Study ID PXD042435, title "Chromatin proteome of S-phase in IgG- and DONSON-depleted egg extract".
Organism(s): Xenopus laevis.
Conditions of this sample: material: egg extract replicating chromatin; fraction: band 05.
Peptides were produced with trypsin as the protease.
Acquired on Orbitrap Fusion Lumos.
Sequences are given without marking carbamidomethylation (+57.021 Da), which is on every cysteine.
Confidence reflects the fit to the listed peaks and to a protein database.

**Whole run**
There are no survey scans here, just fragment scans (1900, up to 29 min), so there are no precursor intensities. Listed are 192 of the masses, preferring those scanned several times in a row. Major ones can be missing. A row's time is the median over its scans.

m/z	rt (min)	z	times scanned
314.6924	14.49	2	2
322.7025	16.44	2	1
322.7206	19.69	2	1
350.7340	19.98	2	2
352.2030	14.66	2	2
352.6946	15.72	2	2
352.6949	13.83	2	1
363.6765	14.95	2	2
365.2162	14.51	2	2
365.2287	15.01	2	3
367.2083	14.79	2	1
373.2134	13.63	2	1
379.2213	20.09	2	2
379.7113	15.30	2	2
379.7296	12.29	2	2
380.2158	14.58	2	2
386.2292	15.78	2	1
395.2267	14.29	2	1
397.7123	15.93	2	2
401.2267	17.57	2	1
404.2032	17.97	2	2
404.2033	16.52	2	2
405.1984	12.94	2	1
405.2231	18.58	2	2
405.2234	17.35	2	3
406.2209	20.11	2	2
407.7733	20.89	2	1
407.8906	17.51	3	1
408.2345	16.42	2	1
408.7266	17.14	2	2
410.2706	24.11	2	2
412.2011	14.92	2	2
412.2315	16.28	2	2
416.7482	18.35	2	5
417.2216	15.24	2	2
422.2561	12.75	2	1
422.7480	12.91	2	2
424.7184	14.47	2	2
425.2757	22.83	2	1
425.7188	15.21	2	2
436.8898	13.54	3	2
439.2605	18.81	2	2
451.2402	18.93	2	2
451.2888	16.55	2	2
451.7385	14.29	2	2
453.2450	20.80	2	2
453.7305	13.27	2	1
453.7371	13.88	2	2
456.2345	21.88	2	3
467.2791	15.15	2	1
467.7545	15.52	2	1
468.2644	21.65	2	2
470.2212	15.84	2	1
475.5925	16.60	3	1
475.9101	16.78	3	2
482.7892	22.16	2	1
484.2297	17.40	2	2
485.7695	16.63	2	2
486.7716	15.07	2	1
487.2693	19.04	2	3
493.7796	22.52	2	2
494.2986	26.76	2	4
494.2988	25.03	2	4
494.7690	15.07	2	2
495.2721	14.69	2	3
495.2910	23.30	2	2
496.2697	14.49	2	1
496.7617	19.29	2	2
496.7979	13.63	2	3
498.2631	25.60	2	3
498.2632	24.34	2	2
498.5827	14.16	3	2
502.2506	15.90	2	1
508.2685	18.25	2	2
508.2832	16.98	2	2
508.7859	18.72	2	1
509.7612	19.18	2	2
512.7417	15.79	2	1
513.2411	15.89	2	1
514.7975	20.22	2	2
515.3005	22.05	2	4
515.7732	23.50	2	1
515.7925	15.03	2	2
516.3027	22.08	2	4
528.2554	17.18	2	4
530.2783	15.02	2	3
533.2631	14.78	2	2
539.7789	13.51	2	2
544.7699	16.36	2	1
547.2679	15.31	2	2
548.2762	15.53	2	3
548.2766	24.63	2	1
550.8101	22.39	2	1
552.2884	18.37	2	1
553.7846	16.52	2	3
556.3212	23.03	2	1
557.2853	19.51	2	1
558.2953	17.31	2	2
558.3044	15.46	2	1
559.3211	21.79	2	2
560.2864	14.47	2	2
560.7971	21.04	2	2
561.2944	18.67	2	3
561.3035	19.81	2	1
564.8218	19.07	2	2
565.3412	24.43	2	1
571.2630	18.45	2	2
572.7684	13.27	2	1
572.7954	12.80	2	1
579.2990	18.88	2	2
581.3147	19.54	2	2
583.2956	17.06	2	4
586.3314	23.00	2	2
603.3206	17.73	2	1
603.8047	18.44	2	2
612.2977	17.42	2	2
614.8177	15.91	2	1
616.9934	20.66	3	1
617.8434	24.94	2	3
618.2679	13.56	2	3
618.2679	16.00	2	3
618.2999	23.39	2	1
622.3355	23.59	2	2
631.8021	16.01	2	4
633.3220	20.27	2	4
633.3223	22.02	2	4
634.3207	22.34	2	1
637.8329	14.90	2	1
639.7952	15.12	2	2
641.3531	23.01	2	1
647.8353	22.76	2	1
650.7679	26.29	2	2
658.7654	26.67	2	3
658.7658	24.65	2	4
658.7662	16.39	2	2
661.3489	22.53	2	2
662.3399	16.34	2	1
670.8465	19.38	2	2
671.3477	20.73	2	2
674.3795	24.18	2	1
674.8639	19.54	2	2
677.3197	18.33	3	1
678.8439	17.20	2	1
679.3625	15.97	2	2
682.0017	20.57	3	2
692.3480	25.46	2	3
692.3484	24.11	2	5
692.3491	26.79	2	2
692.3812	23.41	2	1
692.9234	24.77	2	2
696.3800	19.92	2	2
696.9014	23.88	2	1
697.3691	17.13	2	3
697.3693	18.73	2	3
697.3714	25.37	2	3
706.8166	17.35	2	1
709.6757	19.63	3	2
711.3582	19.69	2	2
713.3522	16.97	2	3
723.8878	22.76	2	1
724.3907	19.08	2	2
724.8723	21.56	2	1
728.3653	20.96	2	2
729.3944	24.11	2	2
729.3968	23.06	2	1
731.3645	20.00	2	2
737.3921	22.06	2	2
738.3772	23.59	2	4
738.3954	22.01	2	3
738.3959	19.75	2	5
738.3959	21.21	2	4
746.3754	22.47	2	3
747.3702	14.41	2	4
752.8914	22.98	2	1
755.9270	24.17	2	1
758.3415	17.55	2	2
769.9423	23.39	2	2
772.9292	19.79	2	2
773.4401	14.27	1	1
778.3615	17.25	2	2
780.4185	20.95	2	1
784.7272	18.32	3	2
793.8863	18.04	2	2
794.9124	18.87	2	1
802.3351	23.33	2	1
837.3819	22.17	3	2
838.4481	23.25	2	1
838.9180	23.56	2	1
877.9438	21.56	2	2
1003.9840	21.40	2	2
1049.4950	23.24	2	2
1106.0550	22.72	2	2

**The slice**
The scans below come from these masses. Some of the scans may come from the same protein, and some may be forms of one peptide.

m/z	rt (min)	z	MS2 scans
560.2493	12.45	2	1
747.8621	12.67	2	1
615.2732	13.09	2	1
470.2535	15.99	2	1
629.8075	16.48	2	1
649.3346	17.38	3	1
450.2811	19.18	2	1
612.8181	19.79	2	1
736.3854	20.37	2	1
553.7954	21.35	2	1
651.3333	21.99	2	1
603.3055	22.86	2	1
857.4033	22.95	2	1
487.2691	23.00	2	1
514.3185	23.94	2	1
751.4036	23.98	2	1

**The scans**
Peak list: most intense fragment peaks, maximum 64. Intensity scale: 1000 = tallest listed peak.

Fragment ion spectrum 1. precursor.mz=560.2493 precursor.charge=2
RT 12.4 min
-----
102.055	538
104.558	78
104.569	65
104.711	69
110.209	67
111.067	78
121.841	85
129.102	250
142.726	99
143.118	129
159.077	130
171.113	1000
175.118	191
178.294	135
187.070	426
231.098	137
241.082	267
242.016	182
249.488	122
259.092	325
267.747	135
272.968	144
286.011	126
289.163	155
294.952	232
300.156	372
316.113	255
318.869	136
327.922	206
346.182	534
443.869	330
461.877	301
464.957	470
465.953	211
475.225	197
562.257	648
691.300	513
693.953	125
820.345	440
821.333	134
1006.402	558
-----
Peak identities:
  102.055 imm(E)
  143.118 a2
  159.077 int. GE-CO
  171.113 b2
  175.118 y1
  187.070 int. GE
  231.098 int. EE-CO
  241.082 int. EE-H2O
  259.092 int. EE
  289.163 y2
  300.156 b3
  316.113 int. GEE
  346.182 y3
  475.225 y4
  562.257 y5
  691.300 y6
  820.345 y7
  1006.402 y9
Suggested sequence: LGEEESEGNR
Conf.: 99%
Source protein: protein timeless homolog isoform X1 (timeless.S, A0A1L8H9R2)

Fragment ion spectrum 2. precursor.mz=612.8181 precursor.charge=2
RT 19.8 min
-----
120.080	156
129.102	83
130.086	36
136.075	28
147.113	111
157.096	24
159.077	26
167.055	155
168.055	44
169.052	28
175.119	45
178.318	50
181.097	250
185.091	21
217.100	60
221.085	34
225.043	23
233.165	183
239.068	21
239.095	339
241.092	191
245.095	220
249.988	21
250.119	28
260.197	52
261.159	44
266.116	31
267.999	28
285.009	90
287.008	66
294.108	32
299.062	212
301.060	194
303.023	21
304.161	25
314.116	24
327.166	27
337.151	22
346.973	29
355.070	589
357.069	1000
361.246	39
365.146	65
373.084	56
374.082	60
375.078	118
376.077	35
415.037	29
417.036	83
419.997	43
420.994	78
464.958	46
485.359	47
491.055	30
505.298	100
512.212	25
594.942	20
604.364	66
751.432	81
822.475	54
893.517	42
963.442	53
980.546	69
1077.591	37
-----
Peak identities:
  120.080 imm(F)
  129.102 y1-H2O
  130.086 y1-NH3
  147.113 y1
  181.097 b2-CH4SO
  217.100 a2
  245.095 b2
  260.197 y2
  314.116 b3-H2O
  361.246 y3
  505.298 y5
  604.364 y6
  751.432 y7
  822.475 y8
  893.517 y9
  980.546 y10
  1077.591 y11
Suggested sequence: M[Oxidation]PSAAFVGSTLK
Conf.: 99%
Source protein: Fanconi anaemia group A protein N-terminal domain-containing protein (XELAEV_18004708mg, A0A974GZP0)

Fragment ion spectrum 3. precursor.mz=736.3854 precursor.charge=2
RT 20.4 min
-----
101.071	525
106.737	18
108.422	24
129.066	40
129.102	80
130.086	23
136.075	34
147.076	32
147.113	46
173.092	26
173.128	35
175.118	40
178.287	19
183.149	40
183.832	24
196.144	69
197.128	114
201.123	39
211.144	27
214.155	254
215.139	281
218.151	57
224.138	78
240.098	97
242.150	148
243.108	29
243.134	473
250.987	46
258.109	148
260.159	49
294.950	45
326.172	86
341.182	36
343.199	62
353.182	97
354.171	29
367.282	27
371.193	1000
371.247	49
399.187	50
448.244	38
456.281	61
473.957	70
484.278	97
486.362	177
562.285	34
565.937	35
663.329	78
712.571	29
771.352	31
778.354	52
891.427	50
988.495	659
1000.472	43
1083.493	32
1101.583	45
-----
Peak identities:
  101.071 imm(Q)
  129.102 y1-H2O
  130.086 y1-NH3
  147.113 y1
  183.149 int. LP-CO
  201.123 y2-NH3
  211.144 int. LP
  214.155 int. QL-CO
  215.139 a2
  218.151 y2
  240.098 int. EQ-H2O
  242.150 int. QL
  243.134 b2
  258.109 int. EQ
  326.172 int. PLD
  343.199 a3
  353.182 b3-H2O
  354.171 b3-NH3
  371.193 b3
  448.244 y4
  456.281 a4
  484.278 b4
  562.285 y5
  663.329 y6
  778.354 y7
  891.427 y8
  988.495 y9
  1101.583 y10
Suggested sequence: LEQLPLDTNTEAK
Conf.: 99%
Source protein: protein timeless homolog isoform X1 (timeless.S, A0A1L8H9R2)

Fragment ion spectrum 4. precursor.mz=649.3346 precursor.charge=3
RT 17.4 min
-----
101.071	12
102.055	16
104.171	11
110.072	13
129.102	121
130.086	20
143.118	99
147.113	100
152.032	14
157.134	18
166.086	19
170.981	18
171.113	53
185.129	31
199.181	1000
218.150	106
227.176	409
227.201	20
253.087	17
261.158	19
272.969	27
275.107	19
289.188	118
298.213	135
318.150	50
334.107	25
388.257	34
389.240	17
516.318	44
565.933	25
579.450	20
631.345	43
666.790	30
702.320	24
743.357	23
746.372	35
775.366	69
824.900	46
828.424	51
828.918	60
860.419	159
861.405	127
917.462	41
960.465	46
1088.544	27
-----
Peak identities:
  101.071 imm(Q)
  102.055 imm(E)
  129.102 y1-H2O
  130.086 y1-NH3
  143.118 int. AV-CO
  147.113 y1
  157.134 int. IA-CO
  171.113 int. AV
  185.129 int. IA
  199.181 a2
  218.150 y2
  227.176 b2
  289.188 y3
  298.213 b3
  318.150 int. AVM[Oxidation]
  334.107 int. M[Oxidation]GE
  388.257 y4
  516.318 y5
  631.345 y6
  746.372 y7
  775.366 y14++
  824.900 y15++
  828.424 y16-CH4SO++
  828.918 y16-CH4SO++ 13C
  860.419 y16++
  861.405 y8
  960.465 y9
Suggested sequence: LIAVM[Oxidation]GEQKVDDDQVAAK
Conf.: 99%
Source protein: Fanconi anaemia group A protein N-terminal domain-containing protein (XELAEV_18004708mg, A0A974GZP0)

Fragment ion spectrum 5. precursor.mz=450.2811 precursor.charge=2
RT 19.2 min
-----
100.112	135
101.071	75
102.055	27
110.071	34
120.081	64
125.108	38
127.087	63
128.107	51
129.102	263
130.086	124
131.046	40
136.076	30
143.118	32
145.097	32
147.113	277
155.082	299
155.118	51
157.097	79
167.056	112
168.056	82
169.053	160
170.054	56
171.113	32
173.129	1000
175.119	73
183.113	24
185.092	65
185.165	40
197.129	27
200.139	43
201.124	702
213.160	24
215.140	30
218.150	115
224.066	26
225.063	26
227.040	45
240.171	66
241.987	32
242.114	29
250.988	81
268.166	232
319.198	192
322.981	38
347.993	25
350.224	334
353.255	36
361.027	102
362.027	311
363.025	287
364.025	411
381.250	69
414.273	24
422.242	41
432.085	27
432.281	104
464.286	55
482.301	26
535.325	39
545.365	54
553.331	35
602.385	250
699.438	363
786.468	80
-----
Peak identities:
  127.087 int. PG-CO
  129.102 y1-H2O
  130.086 y1-NH3
  143.118 int. GI-CO
  147.113 y1
  155.082 int. PG
  157.097 int. SP-CO
  171.113 int. GI
  173.129 a2
  183.113 b2-H2O
  185.092 int. SP
  197.129 int. LT-H2O
  200.139 y2-H2O
  201.124 b2
  215.140 int. LT
  218.150 y2
  242.114 int. SPG
  268.166 int. PGI
  319.198 y3
  350.224 y7++
  381.250 int. PGIL
  414.273 y4-H2O
  432.281 y4
  482.301 int. PGILT
  545.365 y5
  553.331 int. PGILTA
  602.385 y6
  699.438 y7
  786.468 y8
Suggested sequence: ISPGILTAK
Conf.: 99%
Source protein: Fanconi anaemia group A protein N-terminal domain-containing protein (XELAEV_18004708mg, A0A974GZP0)

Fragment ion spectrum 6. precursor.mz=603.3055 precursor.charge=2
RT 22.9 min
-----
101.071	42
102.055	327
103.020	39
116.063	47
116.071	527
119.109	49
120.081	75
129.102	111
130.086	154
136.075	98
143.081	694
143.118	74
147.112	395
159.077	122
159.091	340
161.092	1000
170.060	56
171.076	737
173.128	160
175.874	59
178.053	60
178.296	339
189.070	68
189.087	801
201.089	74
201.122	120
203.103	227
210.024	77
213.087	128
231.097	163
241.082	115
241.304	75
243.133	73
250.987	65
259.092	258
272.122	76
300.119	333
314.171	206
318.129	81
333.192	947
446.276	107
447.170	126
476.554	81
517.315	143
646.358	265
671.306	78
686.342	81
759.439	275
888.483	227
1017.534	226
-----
Peak identities:
  102.055 imm(E)
  129.102 y1-H2O
  130.086 y1-NH3
  147.112 y1
  159.091 imm(W)
  161.092 a2
  171.076 b2-H2O
  189.087 b2
  201.089 int. EA
  203.103 int. TE-CO
  213.087 int. TE-H2O
  231.097 int. TE
  241.082 int. EE-H2O
  243.133 int. EL
  259.092 int. EE
  300.119 b3-H2O
  314.171 int. LEA
  318.129 b3
  333.192 y2
  446.276 y3
  447.170 b4
  517.315 y4
  646.358 y5
  759.439 y6
  888.483 y7
  1017.534 y8
Suggested sequence: STEELEAIWK
Conf.: 99%
Source protein: protein timeless homolog isoform X1 (timeless.S, A0A1L8H9R2)

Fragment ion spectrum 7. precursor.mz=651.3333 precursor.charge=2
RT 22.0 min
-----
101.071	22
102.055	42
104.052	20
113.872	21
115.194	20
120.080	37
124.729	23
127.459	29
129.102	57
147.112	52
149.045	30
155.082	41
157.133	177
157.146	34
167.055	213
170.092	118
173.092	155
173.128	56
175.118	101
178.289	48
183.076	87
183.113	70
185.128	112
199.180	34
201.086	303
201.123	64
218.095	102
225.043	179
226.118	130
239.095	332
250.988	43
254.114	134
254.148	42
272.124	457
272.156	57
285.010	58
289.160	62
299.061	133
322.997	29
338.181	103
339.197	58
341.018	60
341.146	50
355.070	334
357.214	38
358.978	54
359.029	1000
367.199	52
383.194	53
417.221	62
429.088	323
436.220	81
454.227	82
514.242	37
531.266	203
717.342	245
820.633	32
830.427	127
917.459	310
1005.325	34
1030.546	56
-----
Peak identities:
  101.071 imm(Q)
  102.055 a1
  173.092 a2
  175.118 y1
  183.076 b2-H2O
  201.086 b2
  254.114 b3-H2O
  272.124 b3
  289.160 y2
  367.199 b4-H2O
  417.221 y3
  454.227 b5-H2O
  514.242 y4-NH3
  531.266 y4
  717.342 y5
  830.427 y6
  917.459 y7
  1030.546 y8
Suggested sequence: EAALSLWNQNR
Conf.: 99%
Source protein: Fanconi anaemia group A protein N-terminal domain-containing protein (XELAEV_18004708mg, A0A974GZP0)

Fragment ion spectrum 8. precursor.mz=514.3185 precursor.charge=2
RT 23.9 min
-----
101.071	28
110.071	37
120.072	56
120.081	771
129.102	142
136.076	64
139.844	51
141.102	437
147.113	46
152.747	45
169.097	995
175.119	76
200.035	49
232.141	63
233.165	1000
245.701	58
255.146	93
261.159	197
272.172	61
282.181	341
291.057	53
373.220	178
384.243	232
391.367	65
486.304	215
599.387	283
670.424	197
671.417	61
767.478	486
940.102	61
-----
Peak identities:
  120.081 imm(F)
  141.102 int. PA-CO
  169.097 int. PA
  175.119 y1
  233.165 a2
  255.146 y2-NH3
  261.159 b2
  272.172 y2
  282.181 int. LPA
  373.220 y3
  384.243 y7++
  486.304 y4
  599.387 y5
  670.424 y6
  767.478 y7
Suggested sequence: FLPALLTPR
Conf.: 99%
Source protein: Fanconi anaemia group A protein N-terminal domain-containing protein (XELAEV_18004708mg, A0A974GZP0)

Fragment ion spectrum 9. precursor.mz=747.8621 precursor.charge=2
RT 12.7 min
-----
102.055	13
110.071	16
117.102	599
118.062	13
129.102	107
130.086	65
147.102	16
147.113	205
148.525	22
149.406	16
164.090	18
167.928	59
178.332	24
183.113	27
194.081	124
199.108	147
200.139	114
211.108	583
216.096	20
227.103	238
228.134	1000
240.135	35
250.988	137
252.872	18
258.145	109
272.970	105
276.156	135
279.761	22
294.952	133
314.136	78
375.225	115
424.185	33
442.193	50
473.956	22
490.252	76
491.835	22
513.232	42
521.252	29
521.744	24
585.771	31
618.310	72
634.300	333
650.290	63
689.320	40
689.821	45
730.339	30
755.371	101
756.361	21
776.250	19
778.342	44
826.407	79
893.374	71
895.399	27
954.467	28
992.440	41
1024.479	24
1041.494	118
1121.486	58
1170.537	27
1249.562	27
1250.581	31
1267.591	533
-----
Peak identities:
  102.055 imm(E)
  110.071 imm(H)
  129.102 y1-H2O
  130.086 y1-NH3
  147.113 y1
  199.108 int. PE-CO
  200.139 a2
  211.108 b2-NH3
  216.096 int. SQ
  227.103 int. PE
  228.134 b2
  258.145 y2-H2O
  276.156 y2
  314.136 int. PES
  375.225 y3
  442.193 int. QPES
  490.252 y4
  513.232 int. PESQA
  521.252 y9++
  585.771 y10++
  618.310 y5
  634.300 y11++
  650.290 int. PESQAH
  689.320 y12-H2O++
  689.821 y12-NH3++
  755.371 y6
  826.407 y7
  954.467 y8
  1024.479 y9-NH3
  1041.494 y9
  1170.537 y10
  1267.591 y11
Suggested sequence: VQPESQAHQDVEK
Conf.: 99%
Source protein: Fanconi anaemia group A protein N-terminal domain-containing protein (XELAEV_18004708mg, A0A974GZP0)

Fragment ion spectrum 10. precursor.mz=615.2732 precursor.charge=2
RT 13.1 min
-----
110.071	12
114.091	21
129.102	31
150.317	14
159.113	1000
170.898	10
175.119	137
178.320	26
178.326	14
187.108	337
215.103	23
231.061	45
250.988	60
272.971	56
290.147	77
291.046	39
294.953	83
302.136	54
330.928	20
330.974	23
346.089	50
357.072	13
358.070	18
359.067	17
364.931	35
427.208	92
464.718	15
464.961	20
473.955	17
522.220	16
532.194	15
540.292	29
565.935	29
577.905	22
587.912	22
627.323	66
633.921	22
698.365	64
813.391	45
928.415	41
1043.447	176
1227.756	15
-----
Peak identities:
  110.071 imm(H)
  159.113 a2
  175.119 y1
  187.108 b2
  215.103 int. VD
  231.061 int. DD
  290.147 y2
  302.136 b3
  346.089 int. DDD
  427.208 y3
  464.718 y8++
  522.220 y9++
  532.194 b5
  540.292 y4
  627.323 y5
  698.365 y6
  813.391 y7
  928.415 y8
  1043.447 y9
Suggested sequence: SVDDDASIHDR
Conf.: 99%
Source protein: protein timeless homolog isoform X1 (timeless.S, A0A1L8H9R2)

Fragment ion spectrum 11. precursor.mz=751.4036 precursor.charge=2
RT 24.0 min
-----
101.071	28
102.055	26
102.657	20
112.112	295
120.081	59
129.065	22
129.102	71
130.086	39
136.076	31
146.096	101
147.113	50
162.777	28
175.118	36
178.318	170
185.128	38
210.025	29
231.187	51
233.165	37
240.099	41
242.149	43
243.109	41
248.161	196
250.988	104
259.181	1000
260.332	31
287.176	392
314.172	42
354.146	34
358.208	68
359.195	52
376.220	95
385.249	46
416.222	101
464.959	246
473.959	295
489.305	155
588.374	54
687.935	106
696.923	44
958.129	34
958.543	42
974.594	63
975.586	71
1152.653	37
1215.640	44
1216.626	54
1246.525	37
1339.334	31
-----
Peak identities: none
Suggested sequence: none found

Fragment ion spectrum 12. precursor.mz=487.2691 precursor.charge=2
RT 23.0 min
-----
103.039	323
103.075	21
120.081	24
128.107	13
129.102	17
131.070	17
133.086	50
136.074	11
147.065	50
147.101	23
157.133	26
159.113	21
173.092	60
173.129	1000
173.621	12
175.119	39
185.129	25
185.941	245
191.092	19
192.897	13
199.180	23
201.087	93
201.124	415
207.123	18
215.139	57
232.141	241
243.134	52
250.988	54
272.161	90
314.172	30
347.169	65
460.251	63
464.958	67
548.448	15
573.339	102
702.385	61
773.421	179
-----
Peak identities:
  157.133 int. LA-CO
  173.092 int. AE-CO
  173.129 a2
  175.119 y1
  185.129 int. LA
  201.087 int. AE
  201.124 b2
  215.139 int. EL-CO
  232.141 y2
  243.134 int. EL
  272.161 b3
  314.172 int. LAE
  347.169 y3
  460.251 y4
  573.339 y5
  702.385 y6
  773.421 y7
Suggested sequence: SLAELLDGR
Conf.: 99%
Source protein: Fanconi anaemia group A protein N-terminal domain-containing protein (XELAEV_18004708mg, A0A974GZP0)

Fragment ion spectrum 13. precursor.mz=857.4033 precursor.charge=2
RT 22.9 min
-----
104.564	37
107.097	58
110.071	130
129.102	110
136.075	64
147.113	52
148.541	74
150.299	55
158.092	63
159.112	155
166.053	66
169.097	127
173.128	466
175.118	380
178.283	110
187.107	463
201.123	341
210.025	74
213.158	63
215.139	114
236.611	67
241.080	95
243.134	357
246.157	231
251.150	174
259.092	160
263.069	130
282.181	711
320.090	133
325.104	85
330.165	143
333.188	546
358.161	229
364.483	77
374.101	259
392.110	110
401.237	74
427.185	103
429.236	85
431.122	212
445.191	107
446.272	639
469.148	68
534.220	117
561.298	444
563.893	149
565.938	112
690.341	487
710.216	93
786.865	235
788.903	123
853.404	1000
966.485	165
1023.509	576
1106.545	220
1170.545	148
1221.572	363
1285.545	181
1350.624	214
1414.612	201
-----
Peak identities:
  136.075 imm(Y)
  158.092 y1-NH3
  159.112 a2
  169.097 b2-H2O
  173.128 int. SI-CO
  175.118 y1
  187.107 b2
  201.123 int. SI
  215.139 int. IE-CO
  243.134 int. IE
  246.157 y2
  263.069 int. DM[Oxidation]
  282.181 b3-H2O
  320.090 int. DM[Oxidation]G
  330.165 int. SIE
  333.188 y3
  358.161 int. IED
  374.101 int. EDM[Oxidation]-H2O
  392.110 int. EDM[Oxidation]
  401.237 a4
  429.236 b4
  445.191 int. SIED
  446.272 y4
  561.298 y5
  690.341 y6
  853.404 y7
  966.485 y8
  1023.509 y9
  1106.545 y10-CH4SO
  1170.545 y10
  1221.572 y11-CH4SO
  1350.624 y12-CH4SO
  1414.612 y12
Suggested sequence: VSIEDM[Oxidation]GLYEDLSAR
Conf.: 99%
Source protein: Fanconi anaemia group A protein N-terminal domain-containing protein (XELAEV_18004708mg, A0A974GZP0)

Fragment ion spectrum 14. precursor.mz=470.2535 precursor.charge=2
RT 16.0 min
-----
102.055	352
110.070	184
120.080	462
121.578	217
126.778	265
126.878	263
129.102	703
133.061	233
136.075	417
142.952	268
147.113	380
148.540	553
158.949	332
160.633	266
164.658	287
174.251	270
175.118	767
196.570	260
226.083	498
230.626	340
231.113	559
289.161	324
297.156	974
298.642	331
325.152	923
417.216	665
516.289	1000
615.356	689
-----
Peak identities:
  175.118 y1
  226.083 b2
  289.161 y2
  297.156 a3
  325.152 b3
  417.216 y3
  516.289 y4
  615.356 y5
Suggested sequence: [Gln->pyro-Glu]-QNVVVQNR
Conf.: 99%
Source protein: protein timeless homolog isoform X1 (timeless.S, A0A1L8H9R2)

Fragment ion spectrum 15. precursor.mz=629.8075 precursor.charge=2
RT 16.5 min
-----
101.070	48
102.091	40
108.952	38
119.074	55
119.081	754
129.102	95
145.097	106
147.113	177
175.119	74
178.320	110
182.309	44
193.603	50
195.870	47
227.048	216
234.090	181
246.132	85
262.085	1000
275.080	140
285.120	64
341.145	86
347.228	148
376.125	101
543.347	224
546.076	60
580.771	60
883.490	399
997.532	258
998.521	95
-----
Peak identities:
  129.102 y1-H2O
  147.113 y1
  234.090 a2
  262.085 b2
  275.080 int. CN
  341.145 int. NPE
  347.228 y3
  376.125 b3
  543.347 y5
  883.490 y8
  997.532 y9
Suggested sequence: TCNPENPVSIK
Conf.: 99%
Source protein: Fanconi anaemia group A protein N-terminal domain-containing protein (XELAEV_18004708mg, A0A974GZP0)

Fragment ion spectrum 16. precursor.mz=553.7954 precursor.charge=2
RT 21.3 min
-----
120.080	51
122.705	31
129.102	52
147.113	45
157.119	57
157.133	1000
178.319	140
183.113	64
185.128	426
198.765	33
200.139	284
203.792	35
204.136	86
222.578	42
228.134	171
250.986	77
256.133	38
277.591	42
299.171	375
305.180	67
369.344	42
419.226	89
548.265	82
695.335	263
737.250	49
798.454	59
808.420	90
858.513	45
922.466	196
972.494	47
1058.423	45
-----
Peak identities:
  120.080 imm(F)
  129.102 y1-H2O
  147.113 y1
  157.133 a2
  185.128 b2
  200.139 int. LN-CO
  204.136 y2
  228.134 int. LN
  299.171 b3
  305.180 y3
  419.226 y4
  548.265 y5
  695.335 y6
  808.420 y7
  922.466 y8
Suggested sequence: ALNIFENTGK
Conf.: 99%
Source protein: Fanconi anaemia group A protein N-terminal domain-containing protein (XELAEV_18004708mg, A0A974GZP0)

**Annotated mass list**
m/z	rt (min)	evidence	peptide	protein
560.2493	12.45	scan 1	LGEEESEGNR	timeless.S
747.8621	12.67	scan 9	VQPESQAHQDVEK	Fanconi anaemia group A protein N-terminal domain-containing protein (A0A974GZP0)
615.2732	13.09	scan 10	SVDDDASIHDR	timeless.S
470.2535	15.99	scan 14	[Gln->pyro-Glu]-QNVVVQNR	timeless.S
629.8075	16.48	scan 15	TCNPENPVSIK	Fanconi anaemia group A protein N-terminal domain-containing protein (A0A974GZP0)
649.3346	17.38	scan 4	LIAVM[Oxidation]GEQKVDDDQVAAK	Fanconi anaemia group A protein N-terminal domain-containing protein (A0A974GZP0)
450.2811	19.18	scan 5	ISPGILTAK	Fanconi anaemia group A protein N-terminal domain-containing protein (A0A974GZP0)
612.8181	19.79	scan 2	M[Oxidation]PSAAFVGSTLK	Fanconi anaemia group A protein N-terminal domain-containing protein (A0A974GZP0)
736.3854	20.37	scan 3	LEQLPLDTNTEAK	timeless.S
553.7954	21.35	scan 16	ALNIFENTGK	Fanconi anaemia group A protein N-terminal domain-containing protein (A0A974GZP0)
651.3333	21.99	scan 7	EAALSLWNQNR	Fanconi anaemia group A protein N-terminal domain-containing protein (A0A974GZP0)
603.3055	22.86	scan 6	STEELEAIWK	timeless.S
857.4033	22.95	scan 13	VSIEDM[Oxidation]GLYEDLSAR	Fanconi anaemia group A protein N-terminal domain-containing protein (A0A974GZP0)
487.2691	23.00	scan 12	SLAELLDGR	Fanconi anaemia group A protein N-terminal domain-containing protein (A0A974GZP0)
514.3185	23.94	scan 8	FLPALLTPR	Fanconi anaemia group A protein N-terminal domain-containing protein (A0A974GZP0)
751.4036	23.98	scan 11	unlabelled	-

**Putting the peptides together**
- Scans 1, 3, 6, 10 and 14: 5 peptides of protein timeless homolog isoform X1 (timeless.S, A0A1L8H9R2). These scans cover residues 178-188, 521-528, 550-559, 806-815 and 1210-1222 of its 1288 residues.
- Scans 2, 4, 5, 7, 8, 9, 12, 13, 15 and 16: 10 peptides of Fanconi anaemia group A protein N-terminal domain-containing protein (XELAEV_18004708mg, A0A974GZP0). These scans cover residues 16-24, 66-76, 79-90, 98-106, 509-523, 527-549, 569-577, 668-685 and 886-896 of its 1423 residues.